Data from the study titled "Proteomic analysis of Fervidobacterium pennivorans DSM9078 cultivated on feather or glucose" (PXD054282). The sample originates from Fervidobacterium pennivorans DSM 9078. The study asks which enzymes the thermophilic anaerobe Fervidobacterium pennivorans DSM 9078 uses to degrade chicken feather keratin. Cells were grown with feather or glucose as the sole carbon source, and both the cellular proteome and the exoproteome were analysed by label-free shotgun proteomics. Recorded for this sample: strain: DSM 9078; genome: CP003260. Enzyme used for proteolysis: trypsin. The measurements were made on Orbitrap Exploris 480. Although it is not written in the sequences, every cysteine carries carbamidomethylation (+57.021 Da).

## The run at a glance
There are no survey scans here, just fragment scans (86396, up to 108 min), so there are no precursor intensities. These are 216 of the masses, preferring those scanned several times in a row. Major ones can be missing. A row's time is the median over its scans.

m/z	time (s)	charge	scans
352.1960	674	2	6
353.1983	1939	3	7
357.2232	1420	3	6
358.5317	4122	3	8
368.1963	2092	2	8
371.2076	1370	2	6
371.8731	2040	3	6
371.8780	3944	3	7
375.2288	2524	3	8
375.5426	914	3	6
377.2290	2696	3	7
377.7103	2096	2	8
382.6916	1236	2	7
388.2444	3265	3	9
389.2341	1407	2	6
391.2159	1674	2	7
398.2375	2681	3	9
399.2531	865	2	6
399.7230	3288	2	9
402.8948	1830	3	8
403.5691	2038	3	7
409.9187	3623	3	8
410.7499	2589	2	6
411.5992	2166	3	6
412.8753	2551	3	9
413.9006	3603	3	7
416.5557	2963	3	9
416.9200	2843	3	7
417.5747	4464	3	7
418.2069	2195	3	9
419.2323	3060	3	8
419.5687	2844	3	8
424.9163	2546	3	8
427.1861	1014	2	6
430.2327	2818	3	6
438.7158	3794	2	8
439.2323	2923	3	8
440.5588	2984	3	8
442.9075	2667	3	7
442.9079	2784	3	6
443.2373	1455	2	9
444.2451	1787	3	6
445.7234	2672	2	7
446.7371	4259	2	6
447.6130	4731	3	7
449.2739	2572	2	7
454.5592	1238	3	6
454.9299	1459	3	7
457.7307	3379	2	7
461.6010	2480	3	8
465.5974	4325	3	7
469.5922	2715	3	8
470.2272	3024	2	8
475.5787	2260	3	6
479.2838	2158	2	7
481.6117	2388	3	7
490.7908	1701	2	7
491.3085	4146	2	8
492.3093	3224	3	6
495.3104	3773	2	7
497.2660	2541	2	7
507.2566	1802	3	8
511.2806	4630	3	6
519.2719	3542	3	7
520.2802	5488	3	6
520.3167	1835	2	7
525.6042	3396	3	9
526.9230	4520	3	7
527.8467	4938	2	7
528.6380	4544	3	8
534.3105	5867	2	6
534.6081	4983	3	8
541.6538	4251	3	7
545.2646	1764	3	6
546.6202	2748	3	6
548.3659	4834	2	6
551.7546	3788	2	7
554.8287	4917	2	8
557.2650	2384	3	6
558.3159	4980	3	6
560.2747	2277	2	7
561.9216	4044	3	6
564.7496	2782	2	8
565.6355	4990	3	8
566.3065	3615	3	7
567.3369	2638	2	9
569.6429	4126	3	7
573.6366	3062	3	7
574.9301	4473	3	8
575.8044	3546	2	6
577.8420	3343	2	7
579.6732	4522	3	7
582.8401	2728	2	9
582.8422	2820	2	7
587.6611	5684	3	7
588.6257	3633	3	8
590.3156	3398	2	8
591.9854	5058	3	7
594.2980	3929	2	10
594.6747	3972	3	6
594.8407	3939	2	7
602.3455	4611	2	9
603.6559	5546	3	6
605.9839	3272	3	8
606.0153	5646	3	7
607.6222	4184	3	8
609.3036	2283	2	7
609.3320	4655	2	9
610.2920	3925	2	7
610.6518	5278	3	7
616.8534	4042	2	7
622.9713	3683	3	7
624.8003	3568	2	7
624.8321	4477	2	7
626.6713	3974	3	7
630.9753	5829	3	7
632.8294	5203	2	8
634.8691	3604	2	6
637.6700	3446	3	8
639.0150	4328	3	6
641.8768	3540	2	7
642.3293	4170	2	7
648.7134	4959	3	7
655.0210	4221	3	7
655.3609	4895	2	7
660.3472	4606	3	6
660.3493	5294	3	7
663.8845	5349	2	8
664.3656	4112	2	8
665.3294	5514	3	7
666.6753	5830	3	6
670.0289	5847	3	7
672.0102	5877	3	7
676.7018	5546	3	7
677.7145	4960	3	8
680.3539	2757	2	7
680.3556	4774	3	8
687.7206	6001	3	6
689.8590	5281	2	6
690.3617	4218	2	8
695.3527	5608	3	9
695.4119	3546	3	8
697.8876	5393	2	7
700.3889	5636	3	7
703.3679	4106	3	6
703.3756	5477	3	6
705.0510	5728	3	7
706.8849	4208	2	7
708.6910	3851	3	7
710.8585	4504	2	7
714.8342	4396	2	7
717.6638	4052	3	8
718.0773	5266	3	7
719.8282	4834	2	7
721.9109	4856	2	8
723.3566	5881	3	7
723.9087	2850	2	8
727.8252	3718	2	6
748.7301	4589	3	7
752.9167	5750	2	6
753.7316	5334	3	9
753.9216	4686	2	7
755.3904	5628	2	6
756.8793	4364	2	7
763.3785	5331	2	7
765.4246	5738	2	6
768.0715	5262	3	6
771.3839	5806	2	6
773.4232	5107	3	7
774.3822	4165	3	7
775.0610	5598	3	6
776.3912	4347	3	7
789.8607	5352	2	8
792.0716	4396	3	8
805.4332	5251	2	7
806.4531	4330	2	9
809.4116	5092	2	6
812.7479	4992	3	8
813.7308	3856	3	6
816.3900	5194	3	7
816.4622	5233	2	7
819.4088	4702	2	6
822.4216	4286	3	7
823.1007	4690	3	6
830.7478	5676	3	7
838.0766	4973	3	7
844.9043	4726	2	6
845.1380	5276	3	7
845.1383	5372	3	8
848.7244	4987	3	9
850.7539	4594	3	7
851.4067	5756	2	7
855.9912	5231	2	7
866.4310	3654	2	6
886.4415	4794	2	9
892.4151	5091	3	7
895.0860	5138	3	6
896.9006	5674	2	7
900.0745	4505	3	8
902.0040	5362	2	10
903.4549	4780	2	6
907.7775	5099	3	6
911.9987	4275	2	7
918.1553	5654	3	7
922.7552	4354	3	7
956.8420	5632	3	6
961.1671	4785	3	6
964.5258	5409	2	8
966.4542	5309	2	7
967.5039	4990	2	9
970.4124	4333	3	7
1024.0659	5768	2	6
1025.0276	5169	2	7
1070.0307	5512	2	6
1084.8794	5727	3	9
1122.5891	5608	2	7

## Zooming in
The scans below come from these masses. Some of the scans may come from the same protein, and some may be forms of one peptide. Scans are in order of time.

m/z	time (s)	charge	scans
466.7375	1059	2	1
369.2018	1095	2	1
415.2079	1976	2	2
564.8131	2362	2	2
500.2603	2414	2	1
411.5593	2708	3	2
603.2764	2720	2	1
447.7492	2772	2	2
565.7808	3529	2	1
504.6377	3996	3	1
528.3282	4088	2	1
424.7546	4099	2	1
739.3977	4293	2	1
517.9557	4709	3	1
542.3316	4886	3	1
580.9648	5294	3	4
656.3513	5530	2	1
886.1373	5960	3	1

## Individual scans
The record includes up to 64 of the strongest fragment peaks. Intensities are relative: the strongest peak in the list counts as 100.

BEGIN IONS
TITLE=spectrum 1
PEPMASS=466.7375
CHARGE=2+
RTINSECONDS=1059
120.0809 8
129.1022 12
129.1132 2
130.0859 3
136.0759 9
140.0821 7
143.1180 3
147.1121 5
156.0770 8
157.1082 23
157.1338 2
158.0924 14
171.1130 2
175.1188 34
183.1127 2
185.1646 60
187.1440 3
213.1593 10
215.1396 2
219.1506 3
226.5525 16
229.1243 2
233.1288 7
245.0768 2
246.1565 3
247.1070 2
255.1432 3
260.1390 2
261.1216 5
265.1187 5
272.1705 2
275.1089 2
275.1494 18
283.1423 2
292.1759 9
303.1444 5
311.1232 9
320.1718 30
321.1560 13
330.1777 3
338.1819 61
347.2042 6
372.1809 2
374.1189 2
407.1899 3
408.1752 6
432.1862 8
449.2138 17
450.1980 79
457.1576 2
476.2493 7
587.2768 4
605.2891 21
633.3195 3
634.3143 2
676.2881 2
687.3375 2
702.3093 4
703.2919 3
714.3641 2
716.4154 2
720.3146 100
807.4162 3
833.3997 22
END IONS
Putative peptide: VIDEETAR 99%
Source protein: Uncharacterized protein (Ferpe_1318, H9UD02)
Marked peaks: y1 +R (175.1188), y2 +A (246.1565), y3 +T (347.2042), y4 +E (476.2493), y5 +E (605.2891), y5 2+ (303.1444), y6 +D (720.3146), y7 +I (833.3997), b2 +VI (213.1593), y1-H2O (157.1082), y1-NH3 (158.0924), y3-NH3 (330.1777), y5-H2O (587.2768), y6-H2O (702.3093), y6-NH3 (703.2919), a2 (185.1646), DE internal (245.0768), DEE internal (374.1189), imm R (129.1132)

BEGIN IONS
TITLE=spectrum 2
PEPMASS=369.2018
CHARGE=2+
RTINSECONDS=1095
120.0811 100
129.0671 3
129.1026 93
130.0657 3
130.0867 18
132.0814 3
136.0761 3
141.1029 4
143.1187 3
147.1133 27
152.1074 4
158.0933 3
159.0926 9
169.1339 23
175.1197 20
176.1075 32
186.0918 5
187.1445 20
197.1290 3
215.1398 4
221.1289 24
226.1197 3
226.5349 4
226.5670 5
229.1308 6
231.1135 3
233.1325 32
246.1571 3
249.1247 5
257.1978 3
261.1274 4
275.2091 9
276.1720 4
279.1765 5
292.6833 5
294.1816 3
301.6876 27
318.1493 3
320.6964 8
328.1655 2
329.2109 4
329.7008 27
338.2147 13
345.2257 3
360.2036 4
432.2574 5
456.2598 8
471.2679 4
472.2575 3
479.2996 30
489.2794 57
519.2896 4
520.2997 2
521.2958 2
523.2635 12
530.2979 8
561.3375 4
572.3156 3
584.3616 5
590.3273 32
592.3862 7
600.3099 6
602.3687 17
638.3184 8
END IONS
Putative peptide: FTGSVAR 99%
Source protein: Uncharacterized protein (Ferpe_1318, H9UD02)
Marked peaks: y1 +R (175.1197), y2 +A (246.1571), y3 +V (345.2257), y4 +S (432.2574), y5 +G (489.2794), y6 +T (590.3273), b2 +FT (249.1247), y1-NH3 (158.0933), y2-NH3 (229.1308), y5-H2O (471.2679), y5-NH3 (472.2575), y6-H2O (572.3156), b2-H2O (231.1135), a2 (221.1289), imm F (120.0811)

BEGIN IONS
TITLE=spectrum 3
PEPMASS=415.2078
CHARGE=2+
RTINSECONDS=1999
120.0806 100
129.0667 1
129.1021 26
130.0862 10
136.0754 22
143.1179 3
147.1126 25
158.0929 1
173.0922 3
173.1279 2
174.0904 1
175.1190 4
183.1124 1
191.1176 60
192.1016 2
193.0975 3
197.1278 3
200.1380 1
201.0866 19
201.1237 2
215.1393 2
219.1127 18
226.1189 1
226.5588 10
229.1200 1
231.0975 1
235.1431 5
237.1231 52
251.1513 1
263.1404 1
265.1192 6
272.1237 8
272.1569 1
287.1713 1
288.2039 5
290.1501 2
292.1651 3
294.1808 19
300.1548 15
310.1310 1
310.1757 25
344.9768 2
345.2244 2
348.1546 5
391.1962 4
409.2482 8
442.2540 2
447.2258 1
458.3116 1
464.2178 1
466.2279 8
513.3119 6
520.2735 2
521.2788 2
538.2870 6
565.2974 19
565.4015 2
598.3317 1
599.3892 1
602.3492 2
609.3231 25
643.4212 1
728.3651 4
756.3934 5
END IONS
Putative peptide: TYVGDFK 95%
Source protein: Uncharacterized protein (Ferpe_1318, H9UD02)
Marked peaks: y1 +K (147.1126), y2 +F (294.1808), y4 +GD (466.2279), y5 +V (565.2974), y6 +Y (728.3651), b2 +TY (265.1192), y1-H2O (129.1021), y1-NH3 (130.0862), y3-H2O (391.1962), a2 (237.1231), YV-CO internal (235.1431), YV internal (263.1404), VGD internal (272.1237), imm F (120.0806), imm Y (136.0754)

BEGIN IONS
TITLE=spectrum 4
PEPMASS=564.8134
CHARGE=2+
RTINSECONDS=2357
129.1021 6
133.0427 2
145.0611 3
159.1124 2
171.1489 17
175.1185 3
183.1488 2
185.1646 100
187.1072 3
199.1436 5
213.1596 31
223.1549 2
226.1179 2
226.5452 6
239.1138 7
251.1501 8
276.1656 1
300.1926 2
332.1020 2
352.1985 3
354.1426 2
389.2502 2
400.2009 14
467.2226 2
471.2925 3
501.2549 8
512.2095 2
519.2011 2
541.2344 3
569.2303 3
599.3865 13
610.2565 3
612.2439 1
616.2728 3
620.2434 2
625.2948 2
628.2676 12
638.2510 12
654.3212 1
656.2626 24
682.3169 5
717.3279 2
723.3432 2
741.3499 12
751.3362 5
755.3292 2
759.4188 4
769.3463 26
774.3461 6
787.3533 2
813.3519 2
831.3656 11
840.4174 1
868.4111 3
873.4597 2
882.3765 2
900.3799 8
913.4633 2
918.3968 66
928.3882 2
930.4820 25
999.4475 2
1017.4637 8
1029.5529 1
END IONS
Putative peptide: VVGNCPILTR 99%
Source protein: Uncharacterized protein (Ferpe_1318, H9UD02)
Marked peaks: y1 +R (175.1185), y2 +T (276.1656), y3 +L (389.2502), y5 +PI (599.3865), y6 +C (759.4188), y7 +N (873.4597), y8 +G (930.4820), y9 +V (1029.5529), b2 +VV (199.1436), y8-NH3 (913.4633), b4-H2O (352.1985), b7-NH3 (723.3432), a2 (171.1489), imm C(cam) (133.0427)

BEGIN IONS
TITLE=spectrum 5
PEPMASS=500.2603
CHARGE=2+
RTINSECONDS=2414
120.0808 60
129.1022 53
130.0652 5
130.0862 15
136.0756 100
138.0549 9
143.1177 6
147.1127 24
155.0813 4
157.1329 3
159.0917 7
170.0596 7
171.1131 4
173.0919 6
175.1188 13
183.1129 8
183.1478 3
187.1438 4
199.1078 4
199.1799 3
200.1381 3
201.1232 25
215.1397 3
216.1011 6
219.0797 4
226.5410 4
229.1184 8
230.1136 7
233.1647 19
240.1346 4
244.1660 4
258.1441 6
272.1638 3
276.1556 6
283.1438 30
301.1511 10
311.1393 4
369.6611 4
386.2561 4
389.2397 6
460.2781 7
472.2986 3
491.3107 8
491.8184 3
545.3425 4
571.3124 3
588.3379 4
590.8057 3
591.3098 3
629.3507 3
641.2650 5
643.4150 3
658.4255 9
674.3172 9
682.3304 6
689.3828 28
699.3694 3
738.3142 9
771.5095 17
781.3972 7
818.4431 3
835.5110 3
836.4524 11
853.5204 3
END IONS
Putative peptide: YFTQALEK 99%
Source protein: Uncharacterized protein (Ferpe_1318, H9UD02)
Marked peaks: y1 +K (147.1127), y2 +E (276.1556), y3 +L (389.2397), y4 +A (460.2781), y5 +Q (588.3379), y6 +T (689.3828), y7 +F (836.4524), b2 +YF (311.1393), y1-H2O (129.1022), y1-NH3 (130.0862), y2-H2O (258.1441), y5-NH3 (571.3124), y7-H2O (818.4431), a2 (283.1438), TQ internal (230.1136), TQA internal (301.1511), imm F (120.0808), imm Y (136.0756)

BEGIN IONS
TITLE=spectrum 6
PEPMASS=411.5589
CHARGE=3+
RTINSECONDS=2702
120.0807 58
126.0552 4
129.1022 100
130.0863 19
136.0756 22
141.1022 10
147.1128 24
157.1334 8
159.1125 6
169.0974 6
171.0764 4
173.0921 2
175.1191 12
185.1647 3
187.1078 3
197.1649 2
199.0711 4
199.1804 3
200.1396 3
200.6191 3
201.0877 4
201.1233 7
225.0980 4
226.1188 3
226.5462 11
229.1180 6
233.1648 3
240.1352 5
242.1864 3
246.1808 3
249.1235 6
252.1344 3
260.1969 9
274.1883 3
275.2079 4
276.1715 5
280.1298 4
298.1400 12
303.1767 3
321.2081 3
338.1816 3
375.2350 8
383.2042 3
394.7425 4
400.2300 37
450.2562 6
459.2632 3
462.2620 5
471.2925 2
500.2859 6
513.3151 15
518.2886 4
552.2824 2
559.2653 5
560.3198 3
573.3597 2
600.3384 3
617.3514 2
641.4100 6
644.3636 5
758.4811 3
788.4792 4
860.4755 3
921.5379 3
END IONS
Putative peptide: ESVEFKLPQR 99%
Source protein: Uncharacterized protein (Ferpe_1318, H9UD02)
Marked peaks: y1 +R (175.1191), y2 +Q (303.1767), y3 +P (400.2300), y3 2+ (200.6191), y4 +L (513.3151), y5 +K (641.4100), y5 2+ (321.2081), y6 +F (788.4792), y6 2+ (394.7425), y7 2+ +E (459.2632), y3-NH3 (383.2042), y7-H2O 2+ (450.2562), y8-NH3 2+ (500.2859), b2-H2O (199.0711), b3-H2O (298.1400), imm F (120.0807)

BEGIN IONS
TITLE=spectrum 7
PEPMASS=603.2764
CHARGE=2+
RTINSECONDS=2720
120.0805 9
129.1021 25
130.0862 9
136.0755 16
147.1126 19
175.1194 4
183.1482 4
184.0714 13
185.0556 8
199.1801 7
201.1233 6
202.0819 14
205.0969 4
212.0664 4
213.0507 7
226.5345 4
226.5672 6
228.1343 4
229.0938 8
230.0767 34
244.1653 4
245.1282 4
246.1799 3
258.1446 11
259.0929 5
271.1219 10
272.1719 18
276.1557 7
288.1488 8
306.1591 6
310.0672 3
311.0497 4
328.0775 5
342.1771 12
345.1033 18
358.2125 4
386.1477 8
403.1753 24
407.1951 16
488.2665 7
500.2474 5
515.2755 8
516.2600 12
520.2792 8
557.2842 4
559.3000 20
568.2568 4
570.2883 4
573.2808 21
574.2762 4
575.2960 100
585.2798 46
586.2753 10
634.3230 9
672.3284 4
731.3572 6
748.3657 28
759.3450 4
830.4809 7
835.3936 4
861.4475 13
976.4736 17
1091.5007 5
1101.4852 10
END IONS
Putative peptide: NDDINNLMEK 99%
Source protein: Uncharacterized protein (Ferpe_1318, H9UD02)
Marked peaks: y1 +K (147.1126), y2 +E (276.1557), y3 +M (407.1951), y4 +L (520.2792), y5 +N (634.3230), y6 +N (748.3657), y7 +I (861.4475), y8 +D (976.4736), y9 +D (1091.5007), b2 +ND (230.0767), b3 +D (345.1033), y1-H2O (129.1021), y1-NH3 (130.0862), y2-H2O (258.1446), b2-H2O (212.0664), b2-NH3 (213.0507), b3-NH3 (328.0775), a2 (202.0819), INN internal (342.1771)

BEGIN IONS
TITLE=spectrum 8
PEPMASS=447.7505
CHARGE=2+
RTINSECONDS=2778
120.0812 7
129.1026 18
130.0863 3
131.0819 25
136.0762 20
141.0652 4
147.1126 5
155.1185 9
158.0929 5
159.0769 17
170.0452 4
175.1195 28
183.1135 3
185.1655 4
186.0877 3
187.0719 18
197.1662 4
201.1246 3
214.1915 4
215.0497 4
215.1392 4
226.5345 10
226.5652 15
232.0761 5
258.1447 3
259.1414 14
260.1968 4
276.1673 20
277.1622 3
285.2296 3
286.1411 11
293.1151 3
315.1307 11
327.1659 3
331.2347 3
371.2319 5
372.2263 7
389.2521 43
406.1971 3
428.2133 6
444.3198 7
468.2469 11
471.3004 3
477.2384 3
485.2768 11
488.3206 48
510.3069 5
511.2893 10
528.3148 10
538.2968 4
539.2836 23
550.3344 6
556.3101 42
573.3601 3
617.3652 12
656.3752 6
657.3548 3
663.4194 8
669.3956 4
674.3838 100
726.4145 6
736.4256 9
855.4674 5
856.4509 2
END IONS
Putative peptide: SAYELALK 90%
Source protein: Uncharacterized protein (Ferpe_1318, H9UD02)
Marked peaks: y1 +K (147.1126), y2 +L (260.1968), y3 +A (331.2347), y4 +L (444.3198), y5 +E (573.3601), y6 +Y (736.4256), b2 +SA (159.0769), y1-H2O (129.1026), y1-NH3 (130.0863), b2-H2O (141.0652), a2 (131.0819), imm Y (136.0762)
Probable second peptide in the scan: KIENAIGEVITR/3 at m/z 448.26, with y1 (175.1195), y2 (276.1673), b3 (371.2319), y3 (389.2521), b4 (485.2768), y4 (488.3206), b5 (556.3101), y5 (617.3652), b6 (669.3956), y6 (674.3838), b7 (726.4145)

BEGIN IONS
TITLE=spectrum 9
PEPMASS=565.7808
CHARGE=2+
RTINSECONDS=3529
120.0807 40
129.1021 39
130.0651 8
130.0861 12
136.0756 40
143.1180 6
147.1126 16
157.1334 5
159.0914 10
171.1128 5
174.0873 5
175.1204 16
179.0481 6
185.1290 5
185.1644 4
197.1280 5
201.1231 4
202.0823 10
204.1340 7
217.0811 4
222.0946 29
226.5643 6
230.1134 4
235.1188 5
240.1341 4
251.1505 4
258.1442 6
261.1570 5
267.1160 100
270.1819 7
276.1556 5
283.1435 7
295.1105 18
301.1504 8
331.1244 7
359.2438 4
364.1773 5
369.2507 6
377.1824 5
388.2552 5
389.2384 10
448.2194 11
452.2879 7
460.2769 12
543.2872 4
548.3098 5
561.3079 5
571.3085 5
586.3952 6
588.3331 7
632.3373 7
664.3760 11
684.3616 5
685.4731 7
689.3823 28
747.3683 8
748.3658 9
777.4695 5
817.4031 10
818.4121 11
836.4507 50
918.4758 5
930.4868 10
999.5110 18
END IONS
Compared with scan 5, this peptide measures about 131.04 Da heavier. The peaks in common include scan 5's y1, y2, y3, y4, y5, y6 and y7.
Putative peptide: MYFTQALEK 99%
Source protein: Uncharacterized protein (Ferpe_1318, H9UD02)
Marked peaks: y1 +K (147.1126), y2 +E (276.1556), y3 +L (389.2384), y4 +A (460.2769), y5 +Q (588.3331), y6 +T (689.3823), y7 +F (836.4507), y8 +Y (999.5110), b2 +MY (295.1105), y1-H2O (129.1021), y1-NH3 (130.0861), y2-H2O (258.1442), y5-NH3 (571.3085), a2 (267.1160), AL-CO internal (157.1334), AL internal (185.1290), TQ internal (230.1134), TQA internal (301.1504), FTQ internal (377.1824), FTQA internal (448.2194), imm F (120.0807), imm Y (136.0756)

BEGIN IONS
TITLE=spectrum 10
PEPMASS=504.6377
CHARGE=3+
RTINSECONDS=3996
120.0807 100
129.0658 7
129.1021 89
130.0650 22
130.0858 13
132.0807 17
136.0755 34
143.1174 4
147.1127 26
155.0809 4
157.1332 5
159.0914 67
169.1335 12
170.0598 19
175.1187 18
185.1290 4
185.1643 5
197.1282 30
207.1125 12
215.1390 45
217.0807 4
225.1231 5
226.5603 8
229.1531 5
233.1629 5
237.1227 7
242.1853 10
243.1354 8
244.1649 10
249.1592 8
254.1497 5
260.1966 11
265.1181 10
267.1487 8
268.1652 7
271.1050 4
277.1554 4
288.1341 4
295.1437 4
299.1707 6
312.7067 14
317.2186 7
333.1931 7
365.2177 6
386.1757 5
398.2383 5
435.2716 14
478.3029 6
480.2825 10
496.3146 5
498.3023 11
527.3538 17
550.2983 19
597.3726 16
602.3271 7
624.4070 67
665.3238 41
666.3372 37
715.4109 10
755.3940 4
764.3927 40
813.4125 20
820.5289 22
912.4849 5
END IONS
Putative peptide: WTYLKPVPPGIIK 99%
Source protein: Uncharacterized protein (Ferpe_1318, H9UD02)
Marked peaks: y1 +K (147.1127), y2 +I (260.1966), y5 +PGI (527.3538), y6 +P (624.4070), y6 2+ (312.7067), y8 +PV (820.5289), b2 +WT (288.1341), y1-H2O (129.1021), y1-NH3 (130.0858), y2-H2O (242.1853), PGI internal (268.1652), PPGI internal (365.2177), PPGII internal (478.3029), imm Y (136.0755), imm W (159.0914)
Probable second peptide in the scan: EIVDDFIR/2 at m/z 503.76, with y1 (175.1187), b2 (243.1354), y3 (435.2716), y4 (550.2983), y5 (665.3238), y6 (764.3927)

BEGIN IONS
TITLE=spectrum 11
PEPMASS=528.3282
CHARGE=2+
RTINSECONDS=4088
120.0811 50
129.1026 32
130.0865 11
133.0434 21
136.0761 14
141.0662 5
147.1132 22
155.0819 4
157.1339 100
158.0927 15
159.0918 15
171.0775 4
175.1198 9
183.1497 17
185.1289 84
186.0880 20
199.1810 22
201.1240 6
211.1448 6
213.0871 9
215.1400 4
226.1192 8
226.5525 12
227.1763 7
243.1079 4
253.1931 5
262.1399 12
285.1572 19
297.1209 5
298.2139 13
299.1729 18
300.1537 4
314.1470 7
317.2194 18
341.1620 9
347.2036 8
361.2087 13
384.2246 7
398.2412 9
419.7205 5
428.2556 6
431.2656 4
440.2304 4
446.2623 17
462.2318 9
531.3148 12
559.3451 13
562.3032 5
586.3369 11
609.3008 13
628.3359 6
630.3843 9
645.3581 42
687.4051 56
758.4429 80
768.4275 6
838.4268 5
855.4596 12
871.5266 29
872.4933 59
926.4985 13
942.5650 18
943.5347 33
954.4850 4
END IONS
Putative peptide: LAIINGLVDK 99%
Source protein: Uncharacterized protein (Ferpe_1318, H9UD02)
Marked peaks: y1 +K (147.1132), y2 +D (262.1399), y3 +V (361.2087), y5 +GL (531.3148), y6 +N (645.3581), y7 +I (758.4429), y8 +I (871.5266), y9 +A (942.5650), b2 +LA (185.1289), b3 +I (298.2139), y1-H2O (129.1026), y1-NH3 (130.0865), y6-NH3 (628.3359), a2 (157.1339), ING internal (285.1572), NGLV internal (384.2246), IING internal (398.2412)

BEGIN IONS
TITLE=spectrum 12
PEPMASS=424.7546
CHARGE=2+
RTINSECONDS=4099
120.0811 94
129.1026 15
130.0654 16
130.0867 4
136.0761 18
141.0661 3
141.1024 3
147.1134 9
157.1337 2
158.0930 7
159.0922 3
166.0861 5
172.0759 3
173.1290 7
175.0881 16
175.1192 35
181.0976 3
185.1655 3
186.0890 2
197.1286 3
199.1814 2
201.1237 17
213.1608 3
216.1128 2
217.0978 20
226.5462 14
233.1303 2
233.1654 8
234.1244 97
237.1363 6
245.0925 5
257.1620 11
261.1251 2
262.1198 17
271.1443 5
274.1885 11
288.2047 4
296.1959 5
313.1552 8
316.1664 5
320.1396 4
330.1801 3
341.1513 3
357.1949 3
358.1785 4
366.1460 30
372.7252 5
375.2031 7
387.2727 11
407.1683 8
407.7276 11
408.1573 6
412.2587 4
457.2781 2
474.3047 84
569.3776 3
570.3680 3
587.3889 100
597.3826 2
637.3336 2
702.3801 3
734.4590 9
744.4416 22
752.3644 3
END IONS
Putative peptide: NFTVLVR 95%
Source protein: Uncharacterized protein (Ferpe_1318, H9UD02)
Marked peaks: y1 +R (175.1192), y2 +V (274.1885), y3 +L (387.2727), y5 +TV (587.3889), y6 +F (734.4590), b2 +NF (262.1198), y1-NH3 (158.0930), y2-NH3 (257.1620), y5-H2O (569.3776), y5-NH3 (570.3680), b2-NH3 (245.0925), a2 (234.1244), TV-CO internal (173.1290), VL-CO internal (185.1655), TV internal (201.1237), VL internal (213.1608), imm F (120.0811)

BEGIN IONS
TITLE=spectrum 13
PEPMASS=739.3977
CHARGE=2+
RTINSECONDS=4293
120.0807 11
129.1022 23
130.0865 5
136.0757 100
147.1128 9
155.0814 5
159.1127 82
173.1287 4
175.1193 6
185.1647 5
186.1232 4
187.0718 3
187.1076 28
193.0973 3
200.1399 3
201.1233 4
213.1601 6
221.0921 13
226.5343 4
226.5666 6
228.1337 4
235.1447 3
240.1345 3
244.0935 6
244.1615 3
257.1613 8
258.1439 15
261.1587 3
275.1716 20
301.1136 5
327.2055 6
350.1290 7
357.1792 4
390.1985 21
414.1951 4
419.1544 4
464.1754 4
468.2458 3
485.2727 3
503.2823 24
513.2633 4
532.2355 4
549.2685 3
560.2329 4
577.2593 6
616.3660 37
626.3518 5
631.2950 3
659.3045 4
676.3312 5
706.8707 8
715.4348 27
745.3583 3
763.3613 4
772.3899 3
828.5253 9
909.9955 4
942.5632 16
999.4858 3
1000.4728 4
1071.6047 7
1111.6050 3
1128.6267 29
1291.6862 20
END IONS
Putative peptide: SVYGENLVLLDQK 99%
Source protein: Uncharacterized protein (Ferpe_1318, H9UD02)
Marked peaks: y1 +K (147.1128), y2 +Q (275.1716), y3 +D (390.1985), y4 +L (503.2823), y5 +L (616.3660), y6 +V (715.4348), y7 +L (828.5253), y8 +N (942.5632), y9 +E (1071.6047), y10 +G (1128.6267), y11 +Y (1291.6862), b2 +SV (187.1076), b7 (763.3613), y1-H2O (129.1022), y1-NH3 (130.0865), y2-H2O (257.1613), y2-NH3 (258.1439), y4-H2O (485.2727), y10-NH3 (1111.6050), b7-H2O (745.3583), a2 (159.1127), LV-CO internal (185.1647), GE internal (187.0718), YG-CO internal (193.0973), NL-CO internal (200.1399), LV internal (213.1601), YG internal (221.0921), NL internal (228.1337), EN internal (244.0935), GEN internal (301.1136), NLV internal (327.2055), ENL internal (357.1792), GENL internal (414.1951), YGEN internal (464.1754), imm Y (136.0757)

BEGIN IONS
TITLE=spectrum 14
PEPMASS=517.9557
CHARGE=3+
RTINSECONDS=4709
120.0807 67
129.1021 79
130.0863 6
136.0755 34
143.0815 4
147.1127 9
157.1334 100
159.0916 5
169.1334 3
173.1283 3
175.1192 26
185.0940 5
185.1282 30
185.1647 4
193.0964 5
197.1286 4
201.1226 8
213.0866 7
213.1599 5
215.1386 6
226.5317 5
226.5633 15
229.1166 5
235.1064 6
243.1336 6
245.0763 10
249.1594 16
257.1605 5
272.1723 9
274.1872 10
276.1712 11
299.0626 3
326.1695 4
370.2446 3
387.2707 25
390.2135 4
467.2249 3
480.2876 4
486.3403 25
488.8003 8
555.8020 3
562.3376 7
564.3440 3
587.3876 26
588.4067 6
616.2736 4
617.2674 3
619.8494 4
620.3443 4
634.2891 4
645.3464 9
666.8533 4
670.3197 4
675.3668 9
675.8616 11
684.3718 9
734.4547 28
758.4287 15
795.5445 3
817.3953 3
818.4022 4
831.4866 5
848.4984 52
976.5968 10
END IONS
Against scan 12, the neutral mass is about 703.35 Da heavier. The peaks in common include scan 12's y1, y2, y3, y5 and y6.
Putative peptide: ALEDFKNFTVLVR 99%
Source protein: Uncharacterized protein (Ferpe_1318, H9UD02)
Marked peaks: y1 +R (175.1192), y2 +V (274.1872), y3 +L (387.2707), y4 +V (486.3403), y5 +T (587.3876), y6 +F (734.4547), y7 +N (848.4984), y8 +K (976.5968), y8 2+ (488.8003), y9 2+ +F (562.3376), y10 2+ +D (619.8494), y11 2+ +E (684.3718), b2 +AL (185.1282), b7 (818.4022), y2-NH3 (257.1605), y3-NH3 (370.2446), y8-NH3 2+ (480.2876), y11-H2O 2+ (675.3668), y11-NH3 2+ (675.8616), a2 (157.1334), TV-CO internal (173.1283), VL-CO internal (185.1647), TV internal (201.1226), VL internal (213.1599), LE-CO internal (215.1386), LE internal (243.1336), ED internal (245.0763), FK internal (276.1712), FKN internal (390.2135), imm F (120.0807)

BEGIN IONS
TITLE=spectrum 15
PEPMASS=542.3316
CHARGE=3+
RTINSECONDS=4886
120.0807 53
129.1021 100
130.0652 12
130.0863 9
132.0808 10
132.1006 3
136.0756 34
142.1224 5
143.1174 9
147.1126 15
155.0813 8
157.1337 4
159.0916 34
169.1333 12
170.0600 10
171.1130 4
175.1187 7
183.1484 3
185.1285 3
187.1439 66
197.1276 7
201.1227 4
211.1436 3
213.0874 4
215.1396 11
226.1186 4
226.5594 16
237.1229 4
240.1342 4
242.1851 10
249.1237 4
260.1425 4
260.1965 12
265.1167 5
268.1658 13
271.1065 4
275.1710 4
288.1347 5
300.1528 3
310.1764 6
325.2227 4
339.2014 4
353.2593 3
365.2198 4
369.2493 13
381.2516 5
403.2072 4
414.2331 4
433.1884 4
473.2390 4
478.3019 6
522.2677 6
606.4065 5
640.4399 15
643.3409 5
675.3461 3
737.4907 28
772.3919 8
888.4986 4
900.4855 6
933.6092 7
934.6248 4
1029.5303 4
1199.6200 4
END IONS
Against scan 10, the neutral mass is about 113.08 Da heavier. The peaks in common include scan 10's b2. Shifted by that mass, divided by the ion's charge: that scan's y1 to 260.1965 (y2 here), y5 to 640.4399 (y6 here), y6 to 737.4907 (y7 here), y6 2+ to 369.2493 (y7 2+ here), y8 to 933.6092 (y9 here).
Putative peptide: WTYLKPVPPGIIKL 99%
Source protein: Uncharacterized protein (Ferpe_1318, H9UD02)
Marked peaks: y1 +L (132.1006), y2 +K (260.1965), y3 2+ +I (187.1439), y6 +PGI (640.4399), y7 +P (737.4907), y7 2+ (369.2493), y9 +PV (933.6092), b2 +WT (288.1347), b7 (888.4986), y2-H2O (242.1851), b3-H2O (433.1884), b5-NH3 (675.3461), b6-NH3 (772.3919), a2 (260.1425), PGI internal (268.1658), KPV internal (325.2227), PPGI internal (365.2198), PGII internal (381.2516), PPGII internal (478.3019), imm Y (136.0756), imm W (159.0916)

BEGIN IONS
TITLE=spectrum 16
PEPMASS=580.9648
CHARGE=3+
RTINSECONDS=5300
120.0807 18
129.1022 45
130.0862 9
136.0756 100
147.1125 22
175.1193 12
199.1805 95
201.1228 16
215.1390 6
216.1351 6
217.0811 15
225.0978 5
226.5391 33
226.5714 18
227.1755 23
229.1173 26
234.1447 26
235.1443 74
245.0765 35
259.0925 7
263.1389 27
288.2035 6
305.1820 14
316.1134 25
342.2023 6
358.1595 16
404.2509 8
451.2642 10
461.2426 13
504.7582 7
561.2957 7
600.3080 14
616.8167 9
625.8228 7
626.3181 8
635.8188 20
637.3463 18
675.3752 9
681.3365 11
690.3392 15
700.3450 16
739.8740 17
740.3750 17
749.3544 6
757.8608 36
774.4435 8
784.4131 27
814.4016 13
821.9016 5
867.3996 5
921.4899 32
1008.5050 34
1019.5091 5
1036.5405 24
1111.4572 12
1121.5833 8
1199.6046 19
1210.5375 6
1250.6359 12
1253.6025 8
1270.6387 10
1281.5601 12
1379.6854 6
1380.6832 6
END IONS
Putative peptide: VYVEELSHFWYLR 99%
Source protein: Uncharacterized protein (Ferpe_1318, H9UD02)
Marked peaks: y1 +R (175.1193), y2 +L (288.2035), y3 +Y (451.2642), y4 +W (637.3463), y5 +F (784.4131), y6 +H (921.4899), y6 2+ (461.2426), y7 +S (1008.5050), y7 2+ (504.7582), y8 +L (1121.5833), y8 2+ (561.2957), y9 +E (1250.6359), y9 2+ (625.8228), y10 +E (1379.6854), y10 2+ (690.3392), y11 2+ +V (739.8740), b2 +VY (263.1389), y9-H2O 2+ (616.8167), y10-H2O 2+ (681.3365), a2 (235.1443), VEE internal (358.1595), imm F (120.0807), imm Y (136.0756), y11 2+ iso1 (740.3750), y10 iso1 (1380.6832)
Probable second peptide in the scan: LLDEAYDFVRDVASK/3 at m/z 580.96, with y1 (147.1125), b2 (227.1755), y2 (234.1447), y3 (305.1820), b3 (342.2023), y4 (404.2509), y6 (675.3752), y7 (774.4435), y9 (1036.5405), y10 (1199.6046), y11 (1270.6387)

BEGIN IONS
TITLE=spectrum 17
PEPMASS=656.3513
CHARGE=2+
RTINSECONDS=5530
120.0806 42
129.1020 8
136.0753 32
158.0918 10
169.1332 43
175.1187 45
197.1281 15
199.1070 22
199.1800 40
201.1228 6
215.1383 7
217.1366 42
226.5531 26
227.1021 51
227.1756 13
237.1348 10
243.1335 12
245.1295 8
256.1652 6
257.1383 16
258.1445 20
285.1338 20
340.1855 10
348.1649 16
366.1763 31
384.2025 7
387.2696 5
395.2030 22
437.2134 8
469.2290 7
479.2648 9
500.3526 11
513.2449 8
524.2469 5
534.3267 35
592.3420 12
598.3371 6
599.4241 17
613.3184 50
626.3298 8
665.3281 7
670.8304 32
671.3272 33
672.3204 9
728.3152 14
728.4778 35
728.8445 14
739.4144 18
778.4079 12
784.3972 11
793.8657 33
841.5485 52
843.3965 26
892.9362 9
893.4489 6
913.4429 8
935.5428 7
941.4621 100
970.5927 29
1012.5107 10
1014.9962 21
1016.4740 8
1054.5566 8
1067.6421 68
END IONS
Putative peptide: SGIIYIIDFDR 99%
Source protein: Uncharacterized protein (Ferpe_1318, H9UD02)
Marked peaks: y1 +R (175.1187), y3 +FD (437.2134), y5 +ID (665.3281), y6 +I (778.4079), y8 +IY (1054.5566), b3 +SGI (258.1445), y1-NH3 (158.0918), imm F (120.0806), imm Y (136.0753)
Probable second peptide in the scan: IMPEIEVLIVR/2 at m/z 656.39, with b2 (245.1295), y3 (387.2696), y4 (500.3526), y5 (599.4241), y7 (841.5485), y8 (970.5927), y9 (1067.6421)

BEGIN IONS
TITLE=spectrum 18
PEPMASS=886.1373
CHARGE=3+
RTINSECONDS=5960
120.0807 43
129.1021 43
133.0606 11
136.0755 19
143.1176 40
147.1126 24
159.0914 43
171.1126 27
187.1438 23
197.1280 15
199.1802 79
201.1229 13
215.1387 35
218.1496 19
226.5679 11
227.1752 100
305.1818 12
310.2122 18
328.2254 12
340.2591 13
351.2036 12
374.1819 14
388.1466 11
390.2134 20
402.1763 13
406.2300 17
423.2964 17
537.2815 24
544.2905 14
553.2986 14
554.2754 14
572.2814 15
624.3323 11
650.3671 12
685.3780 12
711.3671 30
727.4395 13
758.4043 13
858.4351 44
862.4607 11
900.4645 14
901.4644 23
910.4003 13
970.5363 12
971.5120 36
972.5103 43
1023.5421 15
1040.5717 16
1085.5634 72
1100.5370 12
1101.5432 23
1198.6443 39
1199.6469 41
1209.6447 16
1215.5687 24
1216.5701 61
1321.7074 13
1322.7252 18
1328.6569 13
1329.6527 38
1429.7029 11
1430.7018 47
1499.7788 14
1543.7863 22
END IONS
Putative peptide: no confident match

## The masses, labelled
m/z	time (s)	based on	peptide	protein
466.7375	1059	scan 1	VIDEETAR	Uncharacterized protein (H9UD02)
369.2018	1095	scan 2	FTGSVAR	Uncharacterized protein (H9UD02)
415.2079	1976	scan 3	TYVGDFK	Uncharacterized protein (H9UD02)
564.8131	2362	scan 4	VVGNCPILTR	Uncharacterized protein (H9UD02)
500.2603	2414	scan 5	YFTQALEK	Uncharacterized protein (H9UD02)
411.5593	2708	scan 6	ESVEFKLPQR	Uncharacterized protein (H9UD02)
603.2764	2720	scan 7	NDDINNLMEK	Uncharacterized protein (H9UD02)
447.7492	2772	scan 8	SAYELALK	Uncharacterized protein (H9UD02)
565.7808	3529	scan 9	MYFTQALEK	Uncharacterized protein (H9UD02)
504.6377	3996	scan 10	WTYLKPVPPGIIK	Uncharacterized protein (H9UD02)
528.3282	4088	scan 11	LAIINGLVDK	Uncharacterized protein (H9UD02)
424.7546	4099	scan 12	NFTVLVR	Uncharacterized protein (H9UD02)
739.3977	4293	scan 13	SVYGENLVLLDQK	Uncharacterized protein (H9UD02)
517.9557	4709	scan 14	ALEDFKNFTVLVR	Uncharacterized protein (H9UD02)
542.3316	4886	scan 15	WTYLKPVPPGIIKL	Uncharacterized protein (H9UD02)
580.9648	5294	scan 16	VYVEELSHFWYLR	Uncharacterized protein (H9UD02)
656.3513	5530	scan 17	SGIIYIIDFDR	Uncharacterized protein (H9UD02)
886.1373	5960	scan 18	unknown	-

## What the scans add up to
- Scans 1, 2, 3, 4, 5, 6, 7, 8, 9, 10, 11, 12, 13, 14, 15, 16 and 17: 17 peptides of Uncharacterized protein (Ferpe_1318, H9UD02). These scans cover residues 32-63, 69-81, 84-116, 156-168, 232-242, 252-261, 443-459 and 474-487 of its 519 residues.